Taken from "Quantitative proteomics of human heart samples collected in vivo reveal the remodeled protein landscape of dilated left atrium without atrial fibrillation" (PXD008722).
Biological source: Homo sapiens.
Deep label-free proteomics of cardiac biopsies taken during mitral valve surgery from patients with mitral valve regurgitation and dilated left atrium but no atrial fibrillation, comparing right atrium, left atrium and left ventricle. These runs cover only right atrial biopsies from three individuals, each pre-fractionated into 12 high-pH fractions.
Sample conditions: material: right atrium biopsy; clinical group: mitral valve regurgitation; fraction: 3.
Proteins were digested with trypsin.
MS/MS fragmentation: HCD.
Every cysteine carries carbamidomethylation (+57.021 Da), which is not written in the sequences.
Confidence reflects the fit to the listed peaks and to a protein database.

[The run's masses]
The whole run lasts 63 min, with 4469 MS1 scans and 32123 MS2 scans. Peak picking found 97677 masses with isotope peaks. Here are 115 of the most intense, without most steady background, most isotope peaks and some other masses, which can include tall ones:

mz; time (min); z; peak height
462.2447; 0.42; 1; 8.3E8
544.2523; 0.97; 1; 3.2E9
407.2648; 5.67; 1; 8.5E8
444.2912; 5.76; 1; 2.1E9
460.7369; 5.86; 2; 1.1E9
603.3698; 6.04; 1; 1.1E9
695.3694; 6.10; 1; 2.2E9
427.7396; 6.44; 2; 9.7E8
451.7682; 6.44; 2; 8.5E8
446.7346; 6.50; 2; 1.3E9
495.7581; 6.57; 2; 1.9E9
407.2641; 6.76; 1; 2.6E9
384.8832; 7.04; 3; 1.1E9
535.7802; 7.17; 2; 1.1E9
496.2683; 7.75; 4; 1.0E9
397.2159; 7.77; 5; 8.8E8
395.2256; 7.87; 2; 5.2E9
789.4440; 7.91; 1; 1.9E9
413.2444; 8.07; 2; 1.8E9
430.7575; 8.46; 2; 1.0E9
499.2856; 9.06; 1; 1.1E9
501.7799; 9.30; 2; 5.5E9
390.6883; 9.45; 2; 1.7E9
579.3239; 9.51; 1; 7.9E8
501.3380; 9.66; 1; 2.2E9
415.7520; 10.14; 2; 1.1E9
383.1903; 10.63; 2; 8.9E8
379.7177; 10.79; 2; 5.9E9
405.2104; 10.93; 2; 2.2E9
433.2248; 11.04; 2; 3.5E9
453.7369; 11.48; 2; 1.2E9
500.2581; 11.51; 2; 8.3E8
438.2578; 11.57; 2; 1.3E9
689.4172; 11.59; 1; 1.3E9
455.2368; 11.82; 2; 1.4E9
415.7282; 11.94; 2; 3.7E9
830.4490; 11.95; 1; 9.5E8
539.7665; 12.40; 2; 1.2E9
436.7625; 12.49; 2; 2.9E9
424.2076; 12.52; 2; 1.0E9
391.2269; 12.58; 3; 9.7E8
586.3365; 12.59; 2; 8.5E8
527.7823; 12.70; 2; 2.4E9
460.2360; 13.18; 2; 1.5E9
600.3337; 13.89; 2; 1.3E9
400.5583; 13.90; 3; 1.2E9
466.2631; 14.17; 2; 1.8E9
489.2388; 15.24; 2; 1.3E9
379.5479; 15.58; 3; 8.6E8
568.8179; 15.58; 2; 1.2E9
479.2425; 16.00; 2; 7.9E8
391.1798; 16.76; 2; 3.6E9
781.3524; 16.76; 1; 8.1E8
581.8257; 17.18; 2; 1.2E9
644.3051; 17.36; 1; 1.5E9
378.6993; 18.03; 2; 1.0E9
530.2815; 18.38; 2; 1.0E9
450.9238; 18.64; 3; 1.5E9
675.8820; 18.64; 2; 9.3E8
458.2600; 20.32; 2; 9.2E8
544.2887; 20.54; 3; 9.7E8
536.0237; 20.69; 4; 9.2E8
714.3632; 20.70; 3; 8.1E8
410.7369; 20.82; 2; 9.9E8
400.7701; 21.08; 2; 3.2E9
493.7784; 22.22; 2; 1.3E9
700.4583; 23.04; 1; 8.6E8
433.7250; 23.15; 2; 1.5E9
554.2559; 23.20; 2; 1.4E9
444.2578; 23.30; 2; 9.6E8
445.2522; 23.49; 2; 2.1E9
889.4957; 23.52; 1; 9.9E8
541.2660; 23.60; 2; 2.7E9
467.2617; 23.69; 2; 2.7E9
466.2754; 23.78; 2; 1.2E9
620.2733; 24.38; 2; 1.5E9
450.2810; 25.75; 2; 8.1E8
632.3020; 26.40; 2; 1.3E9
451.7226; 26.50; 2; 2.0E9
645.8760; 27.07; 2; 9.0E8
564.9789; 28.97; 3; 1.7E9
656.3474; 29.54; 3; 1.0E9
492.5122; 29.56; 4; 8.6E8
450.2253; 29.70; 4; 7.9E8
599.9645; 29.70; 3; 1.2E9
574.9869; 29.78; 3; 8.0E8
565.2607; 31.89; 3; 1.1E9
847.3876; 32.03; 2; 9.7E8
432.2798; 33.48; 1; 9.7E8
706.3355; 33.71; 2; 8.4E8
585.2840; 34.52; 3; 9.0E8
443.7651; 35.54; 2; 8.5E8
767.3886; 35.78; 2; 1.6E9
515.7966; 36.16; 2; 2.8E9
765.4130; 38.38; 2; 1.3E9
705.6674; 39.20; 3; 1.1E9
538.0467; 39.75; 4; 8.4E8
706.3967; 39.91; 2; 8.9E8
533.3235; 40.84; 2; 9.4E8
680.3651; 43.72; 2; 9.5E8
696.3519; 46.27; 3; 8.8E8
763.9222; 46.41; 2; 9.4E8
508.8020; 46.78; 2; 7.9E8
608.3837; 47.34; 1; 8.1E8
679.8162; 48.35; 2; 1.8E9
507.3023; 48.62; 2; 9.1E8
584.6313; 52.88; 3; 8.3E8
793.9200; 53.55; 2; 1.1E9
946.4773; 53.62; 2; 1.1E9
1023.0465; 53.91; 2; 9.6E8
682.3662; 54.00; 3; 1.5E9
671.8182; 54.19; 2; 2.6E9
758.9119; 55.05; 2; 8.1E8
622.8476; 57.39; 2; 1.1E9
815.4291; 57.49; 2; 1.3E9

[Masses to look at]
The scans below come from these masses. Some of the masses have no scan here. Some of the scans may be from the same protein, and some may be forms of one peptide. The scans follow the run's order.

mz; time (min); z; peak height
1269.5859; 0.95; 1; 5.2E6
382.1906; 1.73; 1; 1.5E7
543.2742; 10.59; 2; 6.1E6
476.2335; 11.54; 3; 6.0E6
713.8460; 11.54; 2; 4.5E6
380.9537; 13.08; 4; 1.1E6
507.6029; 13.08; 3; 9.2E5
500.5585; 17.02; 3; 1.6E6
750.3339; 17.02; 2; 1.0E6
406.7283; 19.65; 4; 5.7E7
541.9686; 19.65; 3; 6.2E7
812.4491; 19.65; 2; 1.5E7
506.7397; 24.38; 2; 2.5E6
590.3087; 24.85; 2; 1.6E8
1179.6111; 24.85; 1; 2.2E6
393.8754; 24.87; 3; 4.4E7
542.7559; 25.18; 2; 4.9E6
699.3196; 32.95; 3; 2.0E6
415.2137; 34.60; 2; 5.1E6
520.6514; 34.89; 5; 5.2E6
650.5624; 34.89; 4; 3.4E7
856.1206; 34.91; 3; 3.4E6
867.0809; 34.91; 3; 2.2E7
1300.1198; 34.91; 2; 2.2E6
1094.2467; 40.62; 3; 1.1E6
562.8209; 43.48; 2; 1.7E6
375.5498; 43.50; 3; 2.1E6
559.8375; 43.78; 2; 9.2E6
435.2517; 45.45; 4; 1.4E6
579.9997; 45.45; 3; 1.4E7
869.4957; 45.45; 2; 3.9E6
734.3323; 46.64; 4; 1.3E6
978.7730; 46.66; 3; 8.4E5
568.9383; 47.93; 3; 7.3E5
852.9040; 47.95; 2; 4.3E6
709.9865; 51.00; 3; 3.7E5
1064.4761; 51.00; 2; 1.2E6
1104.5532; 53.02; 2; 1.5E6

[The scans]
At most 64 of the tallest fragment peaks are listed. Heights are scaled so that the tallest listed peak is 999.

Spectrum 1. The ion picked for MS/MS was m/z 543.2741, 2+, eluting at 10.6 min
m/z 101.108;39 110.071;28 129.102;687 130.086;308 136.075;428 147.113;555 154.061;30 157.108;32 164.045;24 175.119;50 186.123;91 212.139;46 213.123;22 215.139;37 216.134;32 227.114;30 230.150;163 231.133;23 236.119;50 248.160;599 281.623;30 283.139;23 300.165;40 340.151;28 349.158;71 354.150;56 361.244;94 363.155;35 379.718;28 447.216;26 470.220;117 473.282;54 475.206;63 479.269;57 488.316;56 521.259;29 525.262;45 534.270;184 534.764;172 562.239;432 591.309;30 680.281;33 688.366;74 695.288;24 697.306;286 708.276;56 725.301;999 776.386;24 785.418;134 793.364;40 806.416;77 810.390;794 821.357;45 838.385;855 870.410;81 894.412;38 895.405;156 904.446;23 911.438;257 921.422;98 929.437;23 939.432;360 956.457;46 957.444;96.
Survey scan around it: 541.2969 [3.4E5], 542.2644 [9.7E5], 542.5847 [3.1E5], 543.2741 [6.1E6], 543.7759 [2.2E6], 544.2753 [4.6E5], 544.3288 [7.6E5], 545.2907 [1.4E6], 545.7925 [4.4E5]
Interpreted peaks: 147.11: y1 +K, 248.16: y2 +T, 361.24: y3 +L, 929.44: y8, 475.21: b4, 562.24: b5 +S, 281.62: b5^2+, 725.30: b6 +Y, 363.16: b6^2+, 838.39: b7 +L, 939.43: b8 +T, 470.22: b8^2+, 129.10: y1-18, 130.09: y1-17, 230.15: y2-18, 231.13: y2-17, 708.28: b6-17, 354.15: b6-18^2+, 821.36: b7-17, 921.42: b8-18, 697.31: a6, 810.39: a7, 911.44: a8, 534.27: p-18^2+, 534.76: p-17^2+, 215.14: internal LT, 101.11: immonium K, 136.08: immonium Y
Top hit: RGTCSYLTK
Confidence: very strong, 99%
Alternatives: none found
Protein: Phosphorylase b kinase regulatory subunit beta (PHKB, Q93100)

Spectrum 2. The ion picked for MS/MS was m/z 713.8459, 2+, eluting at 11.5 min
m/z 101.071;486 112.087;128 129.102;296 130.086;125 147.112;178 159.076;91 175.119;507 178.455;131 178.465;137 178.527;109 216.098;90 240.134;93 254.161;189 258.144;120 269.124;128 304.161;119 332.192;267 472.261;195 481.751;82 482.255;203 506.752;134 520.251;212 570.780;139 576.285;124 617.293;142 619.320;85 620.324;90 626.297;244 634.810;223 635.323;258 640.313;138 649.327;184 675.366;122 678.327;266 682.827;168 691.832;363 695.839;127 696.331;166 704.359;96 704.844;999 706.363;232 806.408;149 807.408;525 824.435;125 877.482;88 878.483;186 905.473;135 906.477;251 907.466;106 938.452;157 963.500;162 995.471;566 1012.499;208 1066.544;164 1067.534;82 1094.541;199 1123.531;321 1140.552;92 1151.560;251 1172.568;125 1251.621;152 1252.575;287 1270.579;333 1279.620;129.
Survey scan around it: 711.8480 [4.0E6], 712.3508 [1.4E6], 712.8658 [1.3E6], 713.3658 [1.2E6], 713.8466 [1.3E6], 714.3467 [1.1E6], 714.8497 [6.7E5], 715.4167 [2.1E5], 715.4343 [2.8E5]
Interpreted peaks: 175.12: y1 +R, 824.44: y7, 1012.50: y9 +GM, 506.75: y9^2+, 1140.55: y10 +Q, 570.78: y10^2+, 634.81: y11^2+ +Q, 678.33: y12^2+ +S, 159.08: b2 +AS, 1252.58: b12, 472.26: y4-17, 635.32: y5-17, 706.36: y6-17, 807.41: y7-17, 938.45: y8-17, 995.47: y9-17, 1123.53: y10-17, 626.30: y11-17^2+, 269.12: b3-18, 704.84: p-18^2+, 216.10: internal SQ, 101.07: immonium Q, 112.09: immonium R-17
Top hit: ASQQGMTAYGTRR
Confidence: very strong, 99%
Alternatives: none found
Protein: Calponin-1 (CNN1, P51911)

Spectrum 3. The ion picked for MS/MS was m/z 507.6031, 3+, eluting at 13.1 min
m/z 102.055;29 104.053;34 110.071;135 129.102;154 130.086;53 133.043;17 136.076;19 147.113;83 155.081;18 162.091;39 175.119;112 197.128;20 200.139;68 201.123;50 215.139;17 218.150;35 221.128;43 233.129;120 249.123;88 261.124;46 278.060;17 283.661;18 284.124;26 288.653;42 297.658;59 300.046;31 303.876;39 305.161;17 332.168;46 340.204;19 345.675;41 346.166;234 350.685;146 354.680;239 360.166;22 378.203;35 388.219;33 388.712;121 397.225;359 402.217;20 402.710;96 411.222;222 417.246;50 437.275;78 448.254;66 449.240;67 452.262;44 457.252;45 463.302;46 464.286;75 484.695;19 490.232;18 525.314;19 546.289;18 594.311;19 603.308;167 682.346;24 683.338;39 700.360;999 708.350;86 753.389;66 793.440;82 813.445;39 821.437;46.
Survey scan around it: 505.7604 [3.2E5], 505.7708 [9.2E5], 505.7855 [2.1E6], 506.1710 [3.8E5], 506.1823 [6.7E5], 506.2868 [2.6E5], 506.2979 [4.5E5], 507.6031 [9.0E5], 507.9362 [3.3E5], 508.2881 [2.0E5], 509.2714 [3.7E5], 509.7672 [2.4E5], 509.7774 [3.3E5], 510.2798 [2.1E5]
Interpreted peaks: 175.12: y1 +R, 417.25: y3 +LE, 546.29: y4 +E, 603.31: y5 +G, 700.36: y6 +P, 350.69: y6^2+, 813.45: y7 +I, 457.25: b4, 594.31: b5 +H, 297.66: b5^2+, 708.35: b6 +N, 354.68: b6^2+, 821.44: b7 +I, 411.22: b7^2+, 682.35: y6-18, 683.34: y6-17, 288.65: b5-18^2+, 345.68: b6-18^2+, 346.17: b6-17^2+, 402.22: b7-18^2+, 402.71: b7-17^2+, 793.44: a7, 155.08: internal PG, 284.12: internal PGE, 102.06: immonium E, 110.07: immonium H
Top hit: GRKDHNIPGELER
Confidence: very strong, 99%
Alternatives: none found
Protein: Myosin-10 (MYH10, P35580)

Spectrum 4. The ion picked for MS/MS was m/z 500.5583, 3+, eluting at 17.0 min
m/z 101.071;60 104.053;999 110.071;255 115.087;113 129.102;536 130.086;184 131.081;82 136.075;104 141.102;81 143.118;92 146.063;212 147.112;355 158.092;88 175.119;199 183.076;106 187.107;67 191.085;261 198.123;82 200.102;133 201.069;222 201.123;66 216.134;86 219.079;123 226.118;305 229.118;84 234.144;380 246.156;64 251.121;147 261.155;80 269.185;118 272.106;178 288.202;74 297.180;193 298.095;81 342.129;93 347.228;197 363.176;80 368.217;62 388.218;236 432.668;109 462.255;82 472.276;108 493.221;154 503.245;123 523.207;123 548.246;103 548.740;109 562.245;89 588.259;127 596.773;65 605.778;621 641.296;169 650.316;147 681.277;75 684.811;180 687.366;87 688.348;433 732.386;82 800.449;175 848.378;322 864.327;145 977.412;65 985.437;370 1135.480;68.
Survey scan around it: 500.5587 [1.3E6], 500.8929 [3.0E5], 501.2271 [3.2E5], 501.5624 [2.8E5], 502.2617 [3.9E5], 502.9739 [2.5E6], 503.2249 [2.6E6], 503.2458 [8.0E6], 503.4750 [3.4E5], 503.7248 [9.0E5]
Interpreted peaks: 147.11: y1 +K, 234.14: y2 +S, 347.23: y3 +I, 462.26: y4 +D, 688.35: y6 +PE, 848.38: y7 +C, 985.44: y8 +H, 493.22: y8^2+, 605.78: y10^2+ +PQ, 641.30: y11^2+ +A, 684.81: y12^2+ +S, 219.08: b2 +MS, 129.10: y1-18, 130.09: y1-17, 216.13: y2-18, 548.25: y9-18^2+, 548.74: y9-17^2+, 596.77: y10-18^2+, 201.07: b2-18, 272.11: b3-18, 191.09: a2, 198.12: internal PQ-28, 201.12: internal IS, 226.12: internal PQ, 229.12: internal DI, 298.10: internal HC, 342.13: internal PED, 363.18: internal PQH, 523.21: internal PQHC, 101.07: immonium Q, 104.05: immonium M, 110.07: immonium H
Top hit: MSAPQHCPEDISK
Confidence: very strong, 99%
Alternatives: none found
Protein: Tyrosine-protein kinase Fer (FER, P16591)

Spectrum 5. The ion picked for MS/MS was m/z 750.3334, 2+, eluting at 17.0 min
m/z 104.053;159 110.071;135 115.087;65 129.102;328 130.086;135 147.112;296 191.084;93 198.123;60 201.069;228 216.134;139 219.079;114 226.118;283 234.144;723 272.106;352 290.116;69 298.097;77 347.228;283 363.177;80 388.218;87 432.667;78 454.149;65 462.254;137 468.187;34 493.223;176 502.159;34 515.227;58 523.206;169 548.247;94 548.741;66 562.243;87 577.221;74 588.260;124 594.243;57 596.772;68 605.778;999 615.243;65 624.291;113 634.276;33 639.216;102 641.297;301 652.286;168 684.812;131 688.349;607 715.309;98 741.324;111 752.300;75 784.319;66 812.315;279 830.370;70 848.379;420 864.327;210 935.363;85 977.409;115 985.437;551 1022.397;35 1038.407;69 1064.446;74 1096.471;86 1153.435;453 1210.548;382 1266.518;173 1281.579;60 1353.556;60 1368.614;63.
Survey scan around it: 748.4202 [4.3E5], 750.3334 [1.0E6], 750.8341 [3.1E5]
The same neutral mass as scan 4, at another charge and at about the same time. Shared peaks include that scan's y4, y6, y7, y8, y8^2+, y10^2+, y11^2+ and y12^2+.
Interpreted peaks: 147.11: y1 +K, 234.14: y2 +S, 347.23: y3 +I, 462.25: y4 +D, 688.35: y6 +PE, 848.38: y7 +C, 985.44: y8 +H, 493.22: y8^2+, 1210.55: y10 +PQ, 605.78: y10^2+, 1281.58: y11 +A, 641.30: y11^2+, 1368.61: y12 +S, 684.81: y12^2+, 219.08: b2 +MS, 290.12: b3 +A, 515.23: b5 +PQ, 652.29: b6 +H, 812.32: b7 +C, 1038.41: b9 +PE, 1153.44: b10 +D, 577.22: b10^2+, 1266.52: b11 +I, 1353.56: b12 +S, 129.10: y1-18, 130.09: y1-17, 216.13: y2-18, 830.37: y7-18, 1096.47: y9-17, 548.25: y9-18^2+, 548.74: y9-17^2+, 596.77: y10-18^2+, 201.07: b2-18, 272.11: b3-18, 634.28: b6-18, 191.08: a2, 624.29: a6, 784.32: a7, 741.32: p-18^2+, 198.12: internal PQ-28, 226.12: internal PQ, 298.10: internal HC, 363.18: internal PQH, 502.16: internal CPED, 523.21: internal PQHC, 104.05: immonium M, 110.07: immonium H
Top hit: MSAPQHCPEDISK
Confidence: very strong, 99%
Alternatives: none found
Protein: Tyrosine-protein kinase Fer (FER, P16591)

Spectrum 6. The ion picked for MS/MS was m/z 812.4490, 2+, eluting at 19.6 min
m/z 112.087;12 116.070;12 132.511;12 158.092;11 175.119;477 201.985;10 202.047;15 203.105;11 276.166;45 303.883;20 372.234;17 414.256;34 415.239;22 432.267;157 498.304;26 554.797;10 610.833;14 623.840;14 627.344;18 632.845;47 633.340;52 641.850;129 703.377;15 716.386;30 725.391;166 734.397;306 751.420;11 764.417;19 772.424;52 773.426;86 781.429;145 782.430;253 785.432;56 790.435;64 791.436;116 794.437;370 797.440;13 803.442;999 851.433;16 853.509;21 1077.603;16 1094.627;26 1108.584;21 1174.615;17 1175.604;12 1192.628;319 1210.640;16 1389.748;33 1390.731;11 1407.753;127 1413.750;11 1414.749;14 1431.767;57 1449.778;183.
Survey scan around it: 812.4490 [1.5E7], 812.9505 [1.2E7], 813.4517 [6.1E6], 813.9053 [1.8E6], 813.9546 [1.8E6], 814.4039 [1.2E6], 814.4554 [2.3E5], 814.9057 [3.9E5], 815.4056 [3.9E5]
Interpreted peaks: 175.12: y1 +R, 432.27: y3 +TR, 641.85: y10^2+, 498.30: b4, 627.34: b5 +E, 853.51: b7 +II, 1077.60: b9 +SH, 1192.63: b10 +D, 1449.78: b12 +TR, 725.39: b12^2+, 158.09: y1-17, 414.26: y3-18, 415.24: y3-17, 1108.58: y9-18, 554.80: y9-18^2+, 632.85: y10-18^2+, 633.34: y10-17^2+, 1174.62: b10-18, 1175.60: b10-17, 1431.77: b12-18, 716.39: b12-18^2+, 803.44: p-18^2+, 112.09: immonium R-17
Top hit: LIDREIISHDTRR
Confidence: very strong, 99%
Alternatives: none found
Protein: NADH-cytochrome b5 reductase 3 (CYB5R3, P00387)

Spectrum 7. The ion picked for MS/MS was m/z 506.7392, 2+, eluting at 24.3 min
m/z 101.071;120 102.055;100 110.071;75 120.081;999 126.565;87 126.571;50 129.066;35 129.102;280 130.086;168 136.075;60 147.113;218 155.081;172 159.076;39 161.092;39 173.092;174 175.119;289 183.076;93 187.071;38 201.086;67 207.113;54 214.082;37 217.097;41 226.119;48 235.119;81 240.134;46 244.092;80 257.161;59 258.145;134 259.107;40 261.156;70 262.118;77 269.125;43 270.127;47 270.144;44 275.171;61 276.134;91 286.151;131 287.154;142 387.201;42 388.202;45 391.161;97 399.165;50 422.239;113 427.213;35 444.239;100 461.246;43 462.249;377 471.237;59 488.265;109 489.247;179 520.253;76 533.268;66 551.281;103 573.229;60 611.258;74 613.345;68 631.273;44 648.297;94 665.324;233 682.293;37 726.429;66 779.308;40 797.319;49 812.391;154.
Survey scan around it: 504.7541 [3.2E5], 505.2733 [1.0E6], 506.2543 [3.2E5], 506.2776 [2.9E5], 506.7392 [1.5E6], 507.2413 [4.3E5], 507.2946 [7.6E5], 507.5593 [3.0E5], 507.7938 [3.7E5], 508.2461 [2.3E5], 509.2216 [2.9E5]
Interpreted peaks: 147.11: y1 +K, 275.17: y2 +Q, 422.24: y3 +F, 551.28: y4 +E, 665.32: y5 +N, 812.39: y6 +F, 201.09: b2 +EA, 129.10: y1-18, 130.09: y1-17, 257.16: y2-18, 258.15: y2-17, 533.27: y4-18, 648.30: y5-17, 183.08: b2-18, 573.23: b5-18, 102.06: a1, 173.09: a2, 244.09: internal NE, 262.12: internal FN, 276.13: internal FQ, 391.16: internal FNE, 101.07: immonium Q, 120.08: immonium F
Top hit: EAFNEFQK
Confidence: very strong, 99%
Alternatives: none found
Protein: Phosphorylase b kinase regulatory subunit beta (PHKB, Q93100)

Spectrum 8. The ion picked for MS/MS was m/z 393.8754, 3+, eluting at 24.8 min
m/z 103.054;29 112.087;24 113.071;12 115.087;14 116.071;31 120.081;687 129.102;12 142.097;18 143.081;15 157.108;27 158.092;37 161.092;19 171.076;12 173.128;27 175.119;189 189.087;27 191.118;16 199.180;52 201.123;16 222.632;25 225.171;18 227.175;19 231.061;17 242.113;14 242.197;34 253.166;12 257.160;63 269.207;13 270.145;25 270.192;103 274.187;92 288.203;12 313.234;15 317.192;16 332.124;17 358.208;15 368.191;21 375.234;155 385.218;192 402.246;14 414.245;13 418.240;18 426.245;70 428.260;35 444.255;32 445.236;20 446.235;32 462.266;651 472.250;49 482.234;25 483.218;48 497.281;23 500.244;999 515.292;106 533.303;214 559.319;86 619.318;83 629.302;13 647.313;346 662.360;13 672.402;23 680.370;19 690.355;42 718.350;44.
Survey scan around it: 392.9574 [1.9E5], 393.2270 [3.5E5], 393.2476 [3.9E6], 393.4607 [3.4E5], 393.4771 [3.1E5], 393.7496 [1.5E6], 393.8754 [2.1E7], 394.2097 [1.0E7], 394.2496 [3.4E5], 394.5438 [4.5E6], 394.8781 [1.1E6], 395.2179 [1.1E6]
Interpreted peaks: 175.12: y1 +R, 274.19: y2 +V, 375.23: y3 +T, 462.27: y4 +S, 533.30: y5 +A, 680.37: y6 +F, 270.19: b2 +RL, 385.22: b3 +N[Deamidated], 500.24: b4 +D, 647.31: b5 +F, 718.35: b6 +A, 157.11: y1-18, 158.09: y1-17, 257.16: y2-17, 358.21: y3-17, 444.26: y4-18, 445.24: y4-17, 222.63: y4-18^2+, 515.29: y5-18, 662.36: y6-18, 253.17: b2-17, 368.19: b3-17, 482.23: b4-18, 483.22: b4-17, 242.11: b4-17^2+, 629.30: b5-18, 242.20: a2, 472.25: a4, 619.32: a5, 690.36: a6, 161.09: internal ST-28, 171.08: internal ST-18, 173.13: internal TV-28, 189.09: internal ST, 201.12: internal TV, 231.06: internal N[Deamidated]D, 112.09: immonium R-17, 120.08: immonium F
Top hit: RLN[Deamidated]DFASTVR
Confidence: strong, 90%
Alternatives: none found
Protein: Cytochrome c oxidase subunit 5A, mitochondrial (COX5A, P20674)

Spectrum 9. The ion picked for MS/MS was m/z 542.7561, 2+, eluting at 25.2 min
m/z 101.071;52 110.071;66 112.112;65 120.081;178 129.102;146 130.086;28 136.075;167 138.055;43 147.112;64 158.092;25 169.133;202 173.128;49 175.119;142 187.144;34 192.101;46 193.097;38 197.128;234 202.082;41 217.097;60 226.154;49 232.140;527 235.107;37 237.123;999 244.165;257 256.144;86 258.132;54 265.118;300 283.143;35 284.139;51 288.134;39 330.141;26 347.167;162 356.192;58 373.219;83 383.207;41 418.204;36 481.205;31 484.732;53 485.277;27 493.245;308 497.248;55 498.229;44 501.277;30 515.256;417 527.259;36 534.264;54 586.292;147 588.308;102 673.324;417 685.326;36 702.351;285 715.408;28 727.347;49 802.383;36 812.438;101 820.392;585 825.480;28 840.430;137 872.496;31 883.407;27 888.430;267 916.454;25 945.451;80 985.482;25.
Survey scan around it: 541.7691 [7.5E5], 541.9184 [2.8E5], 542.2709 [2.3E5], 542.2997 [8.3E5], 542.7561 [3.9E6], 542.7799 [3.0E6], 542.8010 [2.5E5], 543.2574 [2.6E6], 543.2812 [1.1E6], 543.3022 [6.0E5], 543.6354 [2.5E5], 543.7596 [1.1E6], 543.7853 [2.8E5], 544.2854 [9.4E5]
Interpreted peaks: 175.12: y1 +R, 232.14: y2 +G, 347.17: y3 +N[Deamidated], 418.20: y4 +A, 515.26: y5 +P, 258.13: y5^2+, 586.29: y6 +A, 673.32: y7 +S, 820.39: y8 +F, 265.12: b2 +TY, 158.09: y1-17, 330.14: y3-17, 498.23: y5-17, 802.38: y8-18, 481.21: b4-18, 237.12: a2, 217.10: internal FS-18, 235.11: internal FS, 120.08: immonium F, 136.08: immonium Y
Top hit: TYFSAPAN[Deamidated]GR
Confidence: very strong, 99%
Alternatives: none found
Protein: Collagen alpha-6(VI) chain (COL6A6, A6NMZ7)

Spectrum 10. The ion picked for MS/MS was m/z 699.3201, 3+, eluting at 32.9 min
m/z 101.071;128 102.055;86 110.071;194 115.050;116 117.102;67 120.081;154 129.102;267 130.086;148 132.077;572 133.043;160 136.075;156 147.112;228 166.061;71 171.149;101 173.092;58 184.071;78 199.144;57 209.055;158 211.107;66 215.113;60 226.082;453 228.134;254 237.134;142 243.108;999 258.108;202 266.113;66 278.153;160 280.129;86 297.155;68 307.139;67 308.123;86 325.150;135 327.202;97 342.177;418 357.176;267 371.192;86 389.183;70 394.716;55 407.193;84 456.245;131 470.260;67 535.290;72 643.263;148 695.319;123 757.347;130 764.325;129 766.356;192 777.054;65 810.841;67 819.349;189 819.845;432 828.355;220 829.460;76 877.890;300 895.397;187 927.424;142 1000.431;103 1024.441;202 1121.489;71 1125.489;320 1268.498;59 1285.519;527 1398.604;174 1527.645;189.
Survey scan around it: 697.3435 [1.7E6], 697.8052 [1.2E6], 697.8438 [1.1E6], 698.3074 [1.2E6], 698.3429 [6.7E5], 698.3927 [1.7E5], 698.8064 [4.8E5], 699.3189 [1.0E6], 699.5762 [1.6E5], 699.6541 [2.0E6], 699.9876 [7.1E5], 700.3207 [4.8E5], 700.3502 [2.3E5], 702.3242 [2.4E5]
Interpreted peaks: 147.11: y1 +K, 278.15: y2 +M, 407.19: y3 +E, 535.29: y4 +K, 695.32: y5 +C, 766.36: y6 +A, 895.40: y7 +E, 1024.44: y8 +E, 1125.49: y9 +T, 1285.52: y10 +C, 643.26: y10^2+, 1398.60: y11 +I, 1527.65: y12 +E, 764.33: y12^2+, 828.36: y13^2+ +Q, 877.89: y14^2+ +V, 927.42: y15^2+ +V, 243.11: b2 +NQ, 342.18: b3 +V, 129.10: y1-18, 130.09: y1-17, 389.18: y3-18, 1268.50: y10-17, 819.35: y13-18^2+, 819.85: y13-17^2+, 226.08: b2-17, 325.15: b3-17, 215.11: a2, 171.15: internal VV-28, 199.14: internal VV, 228.13: internal QV, 258.11: internal QE, 327.20: internal QVV, 357.18: internal VQE, 371.19: internal QEI, 456.25: internal VVQE, 470.26: internal VQEI, 101.07: immonium Q, 102.06: immonium E, 133.04: immonium C(cam)
Top hit: NQVVQEICTEEACKEMK
Confidence: very strong, 99%
Alternatives: none found
Protein: Collagen alpha-6(VI) chain (COL6A6, A6NMZ7)

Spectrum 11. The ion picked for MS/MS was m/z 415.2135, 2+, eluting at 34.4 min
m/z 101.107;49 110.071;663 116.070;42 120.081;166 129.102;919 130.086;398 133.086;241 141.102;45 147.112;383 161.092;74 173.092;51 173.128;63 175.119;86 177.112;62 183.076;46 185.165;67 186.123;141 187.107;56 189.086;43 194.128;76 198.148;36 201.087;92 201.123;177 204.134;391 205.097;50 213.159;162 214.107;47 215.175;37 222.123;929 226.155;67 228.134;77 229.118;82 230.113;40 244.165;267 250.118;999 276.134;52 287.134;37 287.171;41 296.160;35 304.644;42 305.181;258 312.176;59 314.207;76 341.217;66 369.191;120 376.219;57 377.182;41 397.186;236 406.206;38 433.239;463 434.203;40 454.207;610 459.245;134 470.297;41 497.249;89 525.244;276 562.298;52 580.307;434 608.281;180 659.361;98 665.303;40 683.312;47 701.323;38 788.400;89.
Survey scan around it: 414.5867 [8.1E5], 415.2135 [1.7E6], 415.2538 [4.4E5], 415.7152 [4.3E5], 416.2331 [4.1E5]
Interpreted peaks: 147.11: y1 +K, 305.18: y3 +GT, 376.22: y4 +A, 433.24: y5 +G, 397.19: b3 +[Acetyl]-WPA, 454.21: b4 +G, 525.24: b5 +A, 683.31: b7 +GT, 129.10: y1-18, 130.09: y1-17, 287.17: y3-18, 665.30: b7-18, 369.19: a3, 497.25: a5, 406.21: p-18^2+, 230.11: internal AGT, 287.13: internal GAGT, 101.11: immonium K
Top hit: [Acetyl]-WPAGAGTK
Confidence: strong, 85%
Alternatives: [Acetyl]-WPAGATGK (very weak, 10%)
The peaks leave doubt about the order of one residue pair.
Protein: NACHT and WD repeat domain-containing protein 2 (NWD2, Q9ULI1)

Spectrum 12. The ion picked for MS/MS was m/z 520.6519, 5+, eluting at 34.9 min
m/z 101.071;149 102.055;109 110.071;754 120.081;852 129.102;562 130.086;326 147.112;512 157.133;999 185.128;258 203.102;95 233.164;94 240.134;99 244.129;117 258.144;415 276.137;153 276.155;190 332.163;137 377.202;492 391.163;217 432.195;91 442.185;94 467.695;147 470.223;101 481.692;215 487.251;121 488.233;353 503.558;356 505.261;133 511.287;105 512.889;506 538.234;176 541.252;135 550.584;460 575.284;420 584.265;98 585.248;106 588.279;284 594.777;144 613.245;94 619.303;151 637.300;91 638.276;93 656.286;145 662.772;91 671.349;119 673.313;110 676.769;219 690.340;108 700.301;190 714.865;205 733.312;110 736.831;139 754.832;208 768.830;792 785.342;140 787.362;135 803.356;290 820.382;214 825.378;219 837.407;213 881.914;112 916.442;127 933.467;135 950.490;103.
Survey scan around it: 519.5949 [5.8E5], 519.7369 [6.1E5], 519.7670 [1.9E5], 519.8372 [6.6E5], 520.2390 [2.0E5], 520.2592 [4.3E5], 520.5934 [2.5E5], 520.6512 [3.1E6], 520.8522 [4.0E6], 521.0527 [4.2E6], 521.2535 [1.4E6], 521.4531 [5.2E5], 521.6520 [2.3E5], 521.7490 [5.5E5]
Interpreted peaks: 147.11: y1 +K, 276.16: y2 +E, 377.20: y3 +T, 505.26: y4 +Q, 619.30: y5 +N, 690.34: y6 +A, 837.41: y7 +F, 950.49: y8 +L, 487.25: y12^3+, 185.13: b2 +AI, 332.16: b3 +M[Oxidation], 575.28: b5 +KD, 787.36: b7 +PD, 700.30: b12^2+, 768.83: b13^2+ +H, 512.89: b13^3+, 825.38: b14^2+ +L, 550.58: b14^3+, 881.91: b15^2+ +L, 588.28: b15^3+, 637.30: b16^3+ +F, 129.10: y1-18, 130.09: y1-17, 258.14: y2-18, 488.23: y4-17, 244.13: y4-18^2+, 673.31: y6-17, 820.38: y7-17, 933.47: y8-17, 511.29: b5-64, 157.13: a2, 276.14: internal M[Oxidation]K, 391.16: internal M[Oxidation]KD, 101.07: immonium Q, 102.06: immonium E, 110.07: immonium H, 120.08: immonium F
Top hit: AIM[Oxidation]KDPDDHTVCHLLFANQTEK
Confidence: very strong, 99%
Alternatives: none found
Protein: NADH-cytochrome b5 reductase 3 (CYB5R3, P00387)

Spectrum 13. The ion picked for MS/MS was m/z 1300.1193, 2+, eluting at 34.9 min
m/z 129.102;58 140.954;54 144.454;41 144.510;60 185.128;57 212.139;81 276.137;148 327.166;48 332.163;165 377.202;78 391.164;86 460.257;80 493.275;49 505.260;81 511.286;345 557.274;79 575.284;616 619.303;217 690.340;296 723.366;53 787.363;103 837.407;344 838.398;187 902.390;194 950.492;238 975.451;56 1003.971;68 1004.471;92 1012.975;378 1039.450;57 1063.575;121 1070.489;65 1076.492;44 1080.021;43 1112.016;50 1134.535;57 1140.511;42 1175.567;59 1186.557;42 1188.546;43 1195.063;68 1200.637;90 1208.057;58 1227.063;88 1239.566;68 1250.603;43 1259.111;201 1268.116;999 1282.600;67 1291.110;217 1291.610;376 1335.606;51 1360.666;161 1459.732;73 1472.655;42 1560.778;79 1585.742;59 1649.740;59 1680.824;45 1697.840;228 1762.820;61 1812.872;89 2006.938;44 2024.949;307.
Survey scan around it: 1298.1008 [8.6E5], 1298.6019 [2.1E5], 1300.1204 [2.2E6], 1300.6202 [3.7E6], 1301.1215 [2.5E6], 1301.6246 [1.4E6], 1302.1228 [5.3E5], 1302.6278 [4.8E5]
Same neutral mass as scan 12, at another charge and at about the same time. Shared peaks include that scan's b5, b7, y3, y4, y5, y6, y7 and y8.
Interpreted peaks: 377.20: y3 +TEK, 505.26: y4 +Q, 619.30: y5 +N, 690.34: y6 +A, 837.41: y7 +F, 950.49: y8 +L, 1063.58: y9 +L, 1200.64: y10 +H, 1360.67: y11 +C, 1459.73: y12 +V, 1560.78: y13 +T, 1697.84: y14 +H, 1812.87: y15 +D, 2024.95: y17 +PD, 1012.98: y17^2+, 1070.49: y18^2+ +D, 1134.54: y19^2+ +K, 1208.06: y20^2+ +M[Oxidation], 185.13: b2 +AI, 332.16: b3 +M[Oxidation], 460.26: b4 +K, 575.28: b5 +D, 787.36: b7 +PD, 902.39: b8 +D, 1039.45: b9 +H, 1239.57: b11 +TV, 1649.74: b14 +CHL, 1762.82: b15 +L, 1112.02: b19^2+, 1227.06: b21^2+ +TE, 129.10: y1-18, 1680.82: y14-17, 2006.94: y17-18, 1003.97: y17-18^2+, 1004.47: y17-17^2+, 511.29: b5-64, 557.27: b5-18, 723.37: b7-64, 838.40: b8-64, 975.45: b9-64, 1076.49: b10-64, 1175.57: b11-64, 1472.66: b13-64, 1585.74: b14-64, 1268.12: p-64^2+, 1291.11: p-18^2+, 1291.61: p-17^2+, 276.14: internal M[Oxidation]K, 391.16: internal M[Oxidation]KD
Top hit: AIM[Oxidation]KDPDDHTVCHLLFANQTEK
Confidence: very strong, 99%
Alternatives: none found
Protein: NADH-cytochrome b5 reductase 3 (CYB5R3, P00387)

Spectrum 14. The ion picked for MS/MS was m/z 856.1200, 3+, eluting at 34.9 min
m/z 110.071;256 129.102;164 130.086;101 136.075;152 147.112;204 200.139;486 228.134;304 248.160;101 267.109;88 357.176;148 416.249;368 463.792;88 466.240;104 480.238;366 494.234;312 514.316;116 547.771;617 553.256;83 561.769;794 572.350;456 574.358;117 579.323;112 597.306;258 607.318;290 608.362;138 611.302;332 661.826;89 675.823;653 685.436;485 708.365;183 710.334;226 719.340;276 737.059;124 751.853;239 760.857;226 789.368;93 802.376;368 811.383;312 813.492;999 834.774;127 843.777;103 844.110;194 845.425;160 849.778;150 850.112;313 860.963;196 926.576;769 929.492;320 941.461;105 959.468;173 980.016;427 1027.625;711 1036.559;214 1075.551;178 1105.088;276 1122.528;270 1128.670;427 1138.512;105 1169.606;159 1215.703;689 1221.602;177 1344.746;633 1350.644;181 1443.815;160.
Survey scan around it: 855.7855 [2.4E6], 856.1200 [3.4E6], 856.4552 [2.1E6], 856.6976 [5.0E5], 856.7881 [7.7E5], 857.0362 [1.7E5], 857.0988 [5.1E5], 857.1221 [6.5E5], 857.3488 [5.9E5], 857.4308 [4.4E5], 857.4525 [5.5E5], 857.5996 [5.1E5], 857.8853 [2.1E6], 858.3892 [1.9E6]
Interpreted peaks: 147.11: y1 +K, 248.16: y2 +T, 416.25: y4 +PA, 572.35: y5 +R, 685.44: y6 +I, 813.49: y7 +Q, 926.58: y8 +L, 463.79: y8^2+, 1027.63: y9 +T, 514.32: y9^2+, 1128.67: y10 +T, 1215.70: y11 +S, 1344.75: y12 +E, 1443.82: y13 +V, 860.96: y16^2+ +GGY, 929.49: y17^2+ +H, 980.02: y18^2+ +T, 1036.56: y19^2+ +L, 1105.09: y20^2+ +H, 737.06: y20^3+, 1169.61: y21^2+ +E, 228.13: b2 +NL, 357.18: b3 +E, 494.23: b4 +H, 607.32: b5 +L, 708.37: b6 +T, 845.43: b7 +H, 959.47: b9 +GG, 480.24: b9^2+, 1122.53: b10 +Y, 561.77: b10^2+, 1221.60: b11 +V, 611.30: b11^2+, 1350.64: b12 +E, 675.82: b12^2+, 719.34: b13^2+ +S, 1075.55: b19^2+, 129.10: y1-18, 130.09: y1-17, 941.46: b9-18, 553.26: b10-17^2+, 710.33: b13-18^2+, 760.86: b14-18^2+, 811.38: b15-18^2+, 200.14: a2, 466.24: a4, 579.32: a5, 849.78: p-18^3+, 850.11: p-17^3+, 267.11: internal EH, 110.07: immonium H, 136.08: immonium Y
Top hit: NLEHLTHGGYVESTTLQIRPATK via the M+1 peak
Confidence: very strong, 99%
Alternatives: none found
Protein: Synaptopodin-2 (SYNPO2, Q9UMS6)

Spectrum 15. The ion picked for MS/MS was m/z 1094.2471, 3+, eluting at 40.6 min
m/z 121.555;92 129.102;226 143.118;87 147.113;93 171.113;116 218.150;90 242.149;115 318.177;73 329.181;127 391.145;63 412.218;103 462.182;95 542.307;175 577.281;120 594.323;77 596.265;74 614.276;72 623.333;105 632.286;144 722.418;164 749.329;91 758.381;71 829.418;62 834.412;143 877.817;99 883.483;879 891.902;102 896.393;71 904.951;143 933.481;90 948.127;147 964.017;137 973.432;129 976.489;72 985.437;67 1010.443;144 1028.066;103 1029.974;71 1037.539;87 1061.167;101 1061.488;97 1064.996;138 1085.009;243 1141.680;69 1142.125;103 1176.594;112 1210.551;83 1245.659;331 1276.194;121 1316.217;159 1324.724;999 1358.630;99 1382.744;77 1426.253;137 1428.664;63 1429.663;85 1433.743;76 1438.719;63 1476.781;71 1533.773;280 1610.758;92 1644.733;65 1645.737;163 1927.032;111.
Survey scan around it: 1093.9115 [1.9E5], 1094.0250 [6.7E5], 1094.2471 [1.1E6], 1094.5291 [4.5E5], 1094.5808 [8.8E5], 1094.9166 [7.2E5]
Interpreted peaks: 147.11: y1 +K, 318.18: y3 +GN, 834.41: y9, 933.48: y10 +V, 1245.66: y13 +PSK, 623.33: y13^2+, 1433.74: y15 +ST, 1927.03: y20, 964.02: y20^2+, 1028.07: y21^2+ +K, 1276.19: y26^2+, 1324.72: y27^2+ +P, 171.11: b2 +GI, 242.15: b3 +A, 329.18: b4 +S, 632.29: b7 +TSD, 129.10: y1-18, 1316.22: y27-17^2+, 412.22: b5-18, 614.28: b7-18, 143.12: a2, 391.15: internal STSD, 594.32: internal PPTANI
Top hit: GIASTSDPPTANIKPTPVVSTPSKVTAAAMAGNK via the M+1 peak
Confidence: strong, 90%
Alternatives: none found
Protein: Nucleoprotein TPR (TPR, P12270)

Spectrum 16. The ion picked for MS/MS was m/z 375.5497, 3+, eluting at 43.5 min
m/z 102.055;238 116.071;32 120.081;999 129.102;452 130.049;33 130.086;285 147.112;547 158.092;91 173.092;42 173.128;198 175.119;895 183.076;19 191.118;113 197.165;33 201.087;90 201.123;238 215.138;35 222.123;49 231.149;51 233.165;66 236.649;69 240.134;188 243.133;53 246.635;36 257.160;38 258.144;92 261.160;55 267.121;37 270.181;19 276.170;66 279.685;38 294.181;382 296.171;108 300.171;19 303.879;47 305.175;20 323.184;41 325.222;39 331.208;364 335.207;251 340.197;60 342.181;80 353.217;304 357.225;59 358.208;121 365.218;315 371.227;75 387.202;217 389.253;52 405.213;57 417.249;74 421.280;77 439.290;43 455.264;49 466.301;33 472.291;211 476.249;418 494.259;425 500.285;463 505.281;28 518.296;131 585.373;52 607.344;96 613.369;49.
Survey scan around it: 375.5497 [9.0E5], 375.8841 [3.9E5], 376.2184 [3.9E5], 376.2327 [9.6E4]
Interpreted peaks: 147.11: y1 +K, 294.18: y2 +F, 365.22: y3 +A, 494.26: y4 +E, 607.34: y5 +L, 258.14: b2 +EK, 371.23: b3 +L, 518.30: b4 +F, 129.10: y1-18, 130.09: y1-17, 276.17: y2-18, 476.25: y4-18, 240.13: b2-18, 353.22: b3-18, 500.29: b4-18, 613.37: b5-18, 102.06: a1, 173.09: internal EA-28, 183.08: internal EA-18, 201.09: internal EA, 215.14: internal LE-28, 233.17: internal LF-28, 243.13: internal LE, 261.16: internal LF, 389.25: internal KLF, 120.08: immonium F
Top hit: EKLFLEAFK
Confidence: very strong, 99%
Alternatives: none found
Protein: IgG receptor FcRn large subunit p51 (FCGRT, P55899)

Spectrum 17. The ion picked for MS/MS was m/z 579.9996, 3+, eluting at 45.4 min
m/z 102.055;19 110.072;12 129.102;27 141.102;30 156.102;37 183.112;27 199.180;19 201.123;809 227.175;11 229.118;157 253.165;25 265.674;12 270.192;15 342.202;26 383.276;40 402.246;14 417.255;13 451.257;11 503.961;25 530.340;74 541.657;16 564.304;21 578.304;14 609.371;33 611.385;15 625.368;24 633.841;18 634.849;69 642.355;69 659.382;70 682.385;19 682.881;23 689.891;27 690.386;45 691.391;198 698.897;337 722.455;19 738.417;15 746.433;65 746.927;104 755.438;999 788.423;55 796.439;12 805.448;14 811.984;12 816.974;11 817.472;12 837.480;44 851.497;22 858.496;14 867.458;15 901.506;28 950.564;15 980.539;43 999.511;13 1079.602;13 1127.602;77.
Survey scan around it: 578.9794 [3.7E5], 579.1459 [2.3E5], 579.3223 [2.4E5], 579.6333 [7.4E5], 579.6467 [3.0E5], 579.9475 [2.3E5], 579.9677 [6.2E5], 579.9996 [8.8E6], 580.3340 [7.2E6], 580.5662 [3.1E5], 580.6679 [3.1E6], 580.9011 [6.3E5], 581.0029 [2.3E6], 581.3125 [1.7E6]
Interpreted peaks: 417.26: y3 +RNK, 530.34: y4 +L, 265.67: y4^2+, 659.38: y5 +E, 788.42: y6 +E, 901.51: y7 +L, 451.26: y7^2+, 1127.60: y9 +PE, 564.30: y9^2+, 642.36: y10^2+ +R, 698.90: y11^2+ +L, 755.44: y12^2+ +L, 503.96: y12^3+, 811.98: y13^2+ +I, 541.66: y13^3+, 229.12: b2 +DI, 342.20: b3 +L, 611.39: b5 +LR, 837.48: b7 +PE, 950.56: b8 +L, 1079.60: b9 +E, 796.44: b13^2+, 129.10: y1-18, 633.84: y10-17^2+, 689.89: y11-18^2+, 690.39: y11-17^2+, 746.43: y12-18^2+, 746.93: y12-17^2+, 201.12: a2, 199.18: internal IL-28, 227.18: internal IL, 270.19: internal LR, 383.28: internal LLR, 102.06: immonium E
Top hit: DILLRPELEELRNK
Confidence: very strong, 99%
Alternatives: none found
Protein: NADH-cytochrome b5 reductase 3 (CYB5R3, P00387)

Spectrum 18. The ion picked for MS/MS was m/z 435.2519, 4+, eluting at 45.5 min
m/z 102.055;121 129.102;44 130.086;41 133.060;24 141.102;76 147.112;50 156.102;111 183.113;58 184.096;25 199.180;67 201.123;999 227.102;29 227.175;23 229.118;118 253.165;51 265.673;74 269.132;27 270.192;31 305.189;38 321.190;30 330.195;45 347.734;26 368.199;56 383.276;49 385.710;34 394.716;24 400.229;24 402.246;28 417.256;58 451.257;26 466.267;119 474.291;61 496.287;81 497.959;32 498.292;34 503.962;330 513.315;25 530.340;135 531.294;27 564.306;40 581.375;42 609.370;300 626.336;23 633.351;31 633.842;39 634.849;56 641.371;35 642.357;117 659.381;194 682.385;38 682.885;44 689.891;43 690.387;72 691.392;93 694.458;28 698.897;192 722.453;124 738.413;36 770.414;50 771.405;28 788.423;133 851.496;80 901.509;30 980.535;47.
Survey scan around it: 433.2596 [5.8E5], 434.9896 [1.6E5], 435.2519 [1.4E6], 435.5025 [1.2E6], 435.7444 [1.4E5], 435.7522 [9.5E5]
The same neutral mass as scan 17, in a different charge state and at about the same time. Recurring here: that scan's y5, y6, y7, y7^2+, y9^2+, y10^2+, y11^2+ and y12^3+.
Interpreted peaks: 147.11: y1 +K, 417.26: y3 +RN, 530.34: y4 +L, 265.67: y4^2+, 659.38: y5 +E, 330.20: y5^2+, 788.42: y6 +E, 394.72: y6^2+, 901.51: y7 +L, 451.26: y7^2+, 564.31: y9^2+ +PE, 642.36: y10^2+ +R, 698.90: y11^2+ +L, 466.27: y11^3+, 503.96: y12^3+ +L, 229.12: b2 +DI, 531.29: b13^3+, 129.10: y1-18, 130.09: y1-17, 400.23: y3-17, 513.32: y4-17, 641.37: y5-18, 321.19: y5-18^2+, 770.41: y6-18, 771.41: y6-17, 385.71: y6-18^2+, 633.35: y10-18^2+, 633.84: y10-17^2+, 689.89: y11-18^2+, 690.39: y11-17^2+, 201.12: a2, 199.18: internal IL-28, 227.10: internal PE, 227.18: internal IL, 270.19: internal LR, 383.28: internal LLR, 496.29: internal LRPE, 102.06: immonium E
Top hit: DILLRPELEELRNK
Confidence: very strong, 99%
Alternatives: none found
Protein: NADH-cytochrome b5 reductase 3 (CYB5R3, P00387)

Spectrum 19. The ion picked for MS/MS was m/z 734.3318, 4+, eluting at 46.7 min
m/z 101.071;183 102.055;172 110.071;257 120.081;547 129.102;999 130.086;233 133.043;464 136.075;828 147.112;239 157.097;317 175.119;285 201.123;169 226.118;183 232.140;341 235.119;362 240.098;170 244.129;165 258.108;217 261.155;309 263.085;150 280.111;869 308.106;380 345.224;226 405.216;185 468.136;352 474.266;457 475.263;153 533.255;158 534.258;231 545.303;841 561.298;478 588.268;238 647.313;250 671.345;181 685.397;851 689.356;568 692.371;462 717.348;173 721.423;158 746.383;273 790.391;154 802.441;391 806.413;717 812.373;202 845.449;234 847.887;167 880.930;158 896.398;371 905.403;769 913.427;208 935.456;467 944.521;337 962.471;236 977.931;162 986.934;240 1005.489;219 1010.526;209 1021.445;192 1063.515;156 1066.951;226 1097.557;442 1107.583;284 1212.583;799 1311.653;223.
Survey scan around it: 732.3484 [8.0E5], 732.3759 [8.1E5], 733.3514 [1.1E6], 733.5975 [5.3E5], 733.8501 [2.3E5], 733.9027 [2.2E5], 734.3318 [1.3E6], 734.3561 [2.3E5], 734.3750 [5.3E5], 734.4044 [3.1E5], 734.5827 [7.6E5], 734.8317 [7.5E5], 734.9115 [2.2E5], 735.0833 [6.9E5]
Interpreted peaks: 175.12: y1 +R, 345.22: y3 +VA, 474.27: y4 +E, 545.30: y5 +A, 692.37: y6 +F, 806.41: y7 +N, 935.46: y8 +E, 1063.52: y9 +Q, 717.35: y12^2+ +LEQ, 308.11: b2 +CF, 468.14: b3 +C, 880.93: y15-17^2+, 133.04: a1, 280.11: a2, 101.07: immonium Q, 102.06: immonium E, 120.08: immonium F
Top hit: CFCMTDDKVDKTLEQQENFAEVAR
Confidence: strong, 90%
Alternatives: none found
Protein: Ankyrin-2 (ANK2, Q01484)

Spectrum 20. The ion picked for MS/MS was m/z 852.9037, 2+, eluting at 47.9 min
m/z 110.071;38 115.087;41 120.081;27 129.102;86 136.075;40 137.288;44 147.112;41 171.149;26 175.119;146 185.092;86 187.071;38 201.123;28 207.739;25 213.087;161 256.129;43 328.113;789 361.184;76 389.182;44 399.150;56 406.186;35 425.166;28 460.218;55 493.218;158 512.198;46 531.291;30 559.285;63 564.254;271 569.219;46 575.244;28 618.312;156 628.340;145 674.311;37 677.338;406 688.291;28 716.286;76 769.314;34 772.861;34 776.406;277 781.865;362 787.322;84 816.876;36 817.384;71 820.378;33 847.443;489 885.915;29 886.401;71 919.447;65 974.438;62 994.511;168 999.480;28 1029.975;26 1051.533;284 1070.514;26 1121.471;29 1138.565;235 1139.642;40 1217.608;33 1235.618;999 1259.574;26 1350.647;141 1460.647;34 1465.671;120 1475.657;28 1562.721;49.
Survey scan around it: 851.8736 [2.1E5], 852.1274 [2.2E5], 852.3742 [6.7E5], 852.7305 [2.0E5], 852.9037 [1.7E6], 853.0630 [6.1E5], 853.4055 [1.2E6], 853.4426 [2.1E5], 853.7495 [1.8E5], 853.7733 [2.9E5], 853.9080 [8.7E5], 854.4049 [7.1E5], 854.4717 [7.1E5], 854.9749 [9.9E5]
Interpreted peaks: 175.12: y1 +R, 406.19: y3 +CA, 493.22: y4 +S, 564.25: y5 +A, 677.34: y6 +L, 776.41: y7 +V, 847.44: y8 +A, 994.51: y9 +F, 1051.53: y10 +G, 1138.57: y11 +S, 1235.62: y12 +P, 618.31: y12^2+, 1350.65: y13 +D, 1465.67: y14 +D, 1562.72: y15 +P, 781.87: y15^2+, 817.38: y16^2+ +A, 1217.61: y12-18, 772.86: y15-18^2+, 115.09: a2, 185.09: internal PS, 213.09: internal PD, 328.11: internal PDD, 389.18: internal PSGF, 399.15: internal APDD, 425.17: internal PDDP, 460.22: internal PSGFA, 512.20: internal PDDPS, 559.29: internal PSGFAV, 569.22: internal PDDPSG, 120.08: immonium F
Top hit: AAPDDPSGFAVLASCAR
Confidence: very strong, 99%
Alternatives: none found
Protein: Sedoheptulokinase (SHPK, Q9UHJ6)

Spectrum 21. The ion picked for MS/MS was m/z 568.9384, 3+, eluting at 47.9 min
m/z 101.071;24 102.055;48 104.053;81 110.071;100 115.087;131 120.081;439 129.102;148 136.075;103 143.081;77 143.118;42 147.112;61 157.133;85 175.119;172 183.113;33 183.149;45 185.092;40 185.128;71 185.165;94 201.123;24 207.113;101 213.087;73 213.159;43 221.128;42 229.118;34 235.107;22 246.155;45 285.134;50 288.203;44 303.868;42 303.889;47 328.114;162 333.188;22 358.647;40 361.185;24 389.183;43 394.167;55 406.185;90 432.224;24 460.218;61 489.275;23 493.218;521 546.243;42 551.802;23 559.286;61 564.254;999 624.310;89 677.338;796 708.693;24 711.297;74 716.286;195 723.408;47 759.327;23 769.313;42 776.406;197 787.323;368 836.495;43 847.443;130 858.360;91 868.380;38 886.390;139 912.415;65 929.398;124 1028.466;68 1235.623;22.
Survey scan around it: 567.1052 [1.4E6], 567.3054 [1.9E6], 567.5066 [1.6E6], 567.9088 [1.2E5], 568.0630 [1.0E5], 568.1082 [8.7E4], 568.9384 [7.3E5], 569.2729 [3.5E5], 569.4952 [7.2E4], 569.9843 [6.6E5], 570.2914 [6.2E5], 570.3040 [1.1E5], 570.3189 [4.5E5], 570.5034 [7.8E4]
The same neutral mass as scan 20, at another charge and at about the same time. The peaks in common include that scan's y1, y3, y4, y5, y6, y7, y8 and y12.
Interpreted peaks: 175.12: y1 +R, 246.16: y2 +A, 406.19: y3 +C, 493.22: y4 +S, 564.25: y5 +A, 677.34: y6 +L, 776.41: y7 +V, 847.44: y8 +A, 1235.62: y12, 143.08: b2 +AA, 711.30: b8, 858.36: b9 +F, 929.40: b10 +A, 1028.47: b11 +V, 546.24: y5-18, 115.09: a2, 157.13: internal LA-28, 185.09: internal PS, 185.13: internal LA, 185.17: internal VL-28, 213.09: internal PD, 213.16: internal VL, 328.11: internal PDD, 389.18: internal PSGF, 460.22: internal PSGFA, 559.29: internal PSGFAV, 120.08: immonium F
Top hit: AAPDDPSGFAVLASCAR
Confidence: very strong, 99%
Alternatives: none found
Protein: Sedoheptulokinase (SHPK, Q9UHJ6)

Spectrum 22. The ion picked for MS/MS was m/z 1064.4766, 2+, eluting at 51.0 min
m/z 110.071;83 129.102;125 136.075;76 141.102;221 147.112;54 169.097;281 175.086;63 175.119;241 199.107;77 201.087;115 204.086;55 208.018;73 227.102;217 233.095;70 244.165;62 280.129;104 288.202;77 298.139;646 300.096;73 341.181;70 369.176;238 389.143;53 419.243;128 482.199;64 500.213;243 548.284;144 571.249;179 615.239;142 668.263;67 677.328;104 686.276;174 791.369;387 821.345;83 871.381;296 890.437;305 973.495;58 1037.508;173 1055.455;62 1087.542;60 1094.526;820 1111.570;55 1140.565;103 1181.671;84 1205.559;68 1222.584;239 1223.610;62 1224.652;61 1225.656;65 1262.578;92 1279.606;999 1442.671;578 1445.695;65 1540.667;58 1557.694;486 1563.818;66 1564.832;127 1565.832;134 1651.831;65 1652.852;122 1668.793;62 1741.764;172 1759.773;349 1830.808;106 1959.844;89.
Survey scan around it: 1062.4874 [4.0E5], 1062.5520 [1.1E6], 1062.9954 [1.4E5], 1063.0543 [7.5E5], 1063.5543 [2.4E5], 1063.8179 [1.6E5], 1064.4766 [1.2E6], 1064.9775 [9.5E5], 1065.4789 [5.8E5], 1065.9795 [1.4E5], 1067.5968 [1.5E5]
Interpreted peaks: 175.12: y1 +R, 288.20: y2 +I, 419.24: y3 +M, 548.28: y4 +E, 677.33: y5 +E, 791.37: y6 +N, 890.44: y7 +V, 1037.51: y8 +F, 1094.53: y9 +G, 1222.58: y10 +Q, 1279.61: y11 +G, 1442.67: y12 +Y, 1557.69: y13 +D, 1759.77: y14 +W[Oxidation], 1830.81: y15 +A, 1959.84: y16 +E, 169.10: b2 +AP, 298.14: b3 +E, 369.18: b4 +A, 571.25: b5 +W[Oxidation], 686.28: b6 +D, 1205.56: y10-17, 1262.58: y11-17, 1540.67: y13-17, 1741.76: y14-18, 871.38: y14-18^2+, 280.13: b3-18, 668.26: b6-18, 141.10: a2, 341.18: a4, 199.11: internal PE-28, 201.09: internal EA, 227.10: internal PE, 389.14: internal AW[Oxidation]D, 500.21: internal PEAW[Oxidation], 615.24: internal PEAW[Oxidation]D, 136.08: immonium Y
Top hit: APEAW[Oxidation]DYGQGFVNEEMIR
Confidence: strong, 90%
Alternatives: none found
Protein: NADH-cytochrome b5 reductase 3 (CYB5R3, P00387)

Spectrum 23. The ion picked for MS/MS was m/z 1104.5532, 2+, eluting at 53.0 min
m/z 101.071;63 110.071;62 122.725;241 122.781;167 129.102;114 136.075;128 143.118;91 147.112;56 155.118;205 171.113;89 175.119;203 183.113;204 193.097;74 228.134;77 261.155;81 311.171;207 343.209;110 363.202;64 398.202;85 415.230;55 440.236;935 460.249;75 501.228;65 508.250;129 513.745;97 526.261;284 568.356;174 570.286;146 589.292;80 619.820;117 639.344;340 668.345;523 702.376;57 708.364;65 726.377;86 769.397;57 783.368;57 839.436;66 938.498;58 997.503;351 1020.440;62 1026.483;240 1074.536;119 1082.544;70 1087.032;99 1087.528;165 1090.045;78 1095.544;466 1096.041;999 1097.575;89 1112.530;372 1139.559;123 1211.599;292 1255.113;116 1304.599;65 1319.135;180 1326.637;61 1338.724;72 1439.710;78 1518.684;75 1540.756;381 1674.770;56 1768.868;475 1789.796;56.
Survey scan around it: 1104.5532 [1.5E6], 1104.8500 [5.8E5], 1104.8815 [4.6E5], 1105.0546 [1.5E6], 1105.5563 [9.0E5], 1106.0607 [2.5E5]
Interpreted peaks: 175.12: y1 +R, 440.24: y3 +HQ, 668.35: y5 +LD, 783.37: y6 +D, 1211.60: y10, 1326.64: y11 +D, 1439.71: y12 +L, 769.40: b6, 997.50: b8 +LD, 1112.53: b9 +D, 1540.76: b13, 1768.87: b15 +LD, 1095.54: p-18^2+, 1096.04: p-17^2+, 101.07: immonium Q, 110.07: immonium H
Top hit: NRLQQELDDLTVDLDHQR
Confidence: strong, 90%
Alternatives: none found
Protein: Myosin-10 (MYH10, P35580)

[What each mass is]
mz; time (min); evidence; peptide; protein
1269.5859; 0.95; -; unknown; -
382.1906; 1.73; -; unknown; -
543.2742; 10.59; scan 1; RGTCSYLTK; PHKB
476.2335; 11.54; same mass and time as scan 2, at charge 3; ASQQGMTAYGTRR; CNN1
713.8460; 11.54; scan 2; ASQQGMTAYGTRR; CNN1
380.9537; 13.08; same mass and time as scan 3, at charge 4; GRKDHNIPGELER; MYH10
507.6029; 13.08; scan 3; GRKDHNIPGELER; MYH10
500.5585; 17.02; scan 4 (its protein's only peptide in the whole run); MSAPQHCPEDISK; FER (rests on one peptide)
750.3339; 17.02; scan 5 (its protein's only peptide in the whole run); MSAPQHCPEDISK; FER (rests on one peptide)
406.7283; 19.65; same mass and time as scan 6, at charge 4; LIDREIISHDTRR; CYB5R3
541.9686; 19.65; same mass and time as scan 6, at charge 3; LIDREIISHDTRR; CYB5R3
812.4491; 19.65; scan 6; LIDREIISHDTRR; CYB5R3
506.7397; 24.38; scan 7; EAFNEFQK; PHKB
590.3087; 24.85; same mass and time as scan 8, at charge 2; RLN[Deamidated]DFASTVR; COX5A
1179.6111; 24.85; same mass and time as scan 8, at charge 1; RLN[Deamidated]DFASTVR; COX5A
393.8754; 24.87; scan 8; RLN[Deamidated]DFASTVR; COX5A
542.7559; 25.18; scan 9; TYFSAPAN[Deamidated]GR; COL6A6
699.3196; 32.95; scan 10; NQVVQEICTEEACKEMK; COL6A6
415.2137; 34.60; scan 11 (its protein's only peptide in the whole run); [Acetyl]-WPAGAGTK; NWD2 (rests on one peptide)
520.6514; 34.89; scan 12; AIM[Oxidation]KDPDDHTVCHLLFANQTEK; CYB5R3
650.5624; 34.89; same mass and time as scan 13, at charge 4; AIM[Oxidation]KDPDDHTVCHLLFANQTEK; CYB5R3
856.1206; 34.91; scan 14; NLEHLTHGGYVESTTLQIRPATK via the M+1 peak; SYNPO2
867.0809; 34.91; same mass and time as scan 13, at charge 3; AIM[Oxidation]KDPDDHTVCHLLFANQTEK; CYB5R3
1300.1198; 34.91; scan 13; AIM[Oxidation]KDPDDHTVCHLLFANQTEK; CYB5R3
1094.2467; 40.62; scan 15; GIASTSDPPTANIKPTPVVSTPSKVTAAAMAGNK via the M+1 peak; TPR
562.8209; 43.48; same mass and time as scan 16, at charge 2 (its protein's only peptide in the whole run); EKLFLEAFK; FCGRT (rests on one peptide)
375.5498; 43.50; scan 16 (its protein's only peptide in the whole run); EKLFLEAFK; FCGRT (rests on one peptide)
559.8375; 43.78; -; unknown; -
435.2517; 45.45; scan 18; DILLRPELEELRNK; CYB5R3
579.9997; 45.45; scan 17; DILLRPELEELRNK; CYB5R3
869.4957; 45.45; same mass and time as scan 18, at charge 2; DILLRPELEELRNK; CYB5R3
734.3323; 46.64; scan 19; CFCMTDDKVDKTLEQQENFAEVAR; ANK2
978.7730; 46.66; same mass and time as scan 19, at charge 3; CFCMTDDKVDKTLEQQENFAEVAR; ANK2
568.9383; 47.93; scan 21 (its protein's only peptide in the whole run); AAPDDPSGFAVLASCAR; SHPK (rests on one peptide)
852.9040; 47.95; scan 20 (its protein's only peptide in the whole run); AAPDDPSGFAVLASCAR; SHPK (rests on one peptide)
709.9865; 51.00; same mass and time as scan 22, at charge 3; APEAW[Oxidation]DYGQGFVNEEMIR; CYB5R3
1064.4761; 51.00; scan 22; APEAW[Oxidation]DYGQGFVNEEMIR; CYB5R3
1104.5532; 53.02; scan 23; NRLQQELDDLTVDLDHQR; MYH10

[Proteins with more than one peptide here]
- Scans 1 and 7: 2 peptides of Phosphorylase b kinase regulatory subunit beta (PHKB, Q93100). These scans cover residues 1030-1037 and 1063-1071 of its 1093 residues.
- Scans 3 and 23: 2 peptides of Myosin-10 (MYH10, P35580). These scans cover residues 204-216 and 1423-1440 of its 1976 residues.
- Scans 6, 12, 13, 17, 18 and 22: 4 peptides of NADH-cytochrome b5 reductase 3 (CYB5R3, P00387). These scans cover residues 47-59, 193-228 and 242-259 of its 301 residues.
- Scans 9 and 10: 2 peptides of Collagen alpha-6(VI) chain (COL6A6, A6NMZ7). These scans cover residues 117-126 and 604-620 of its 2263 residues.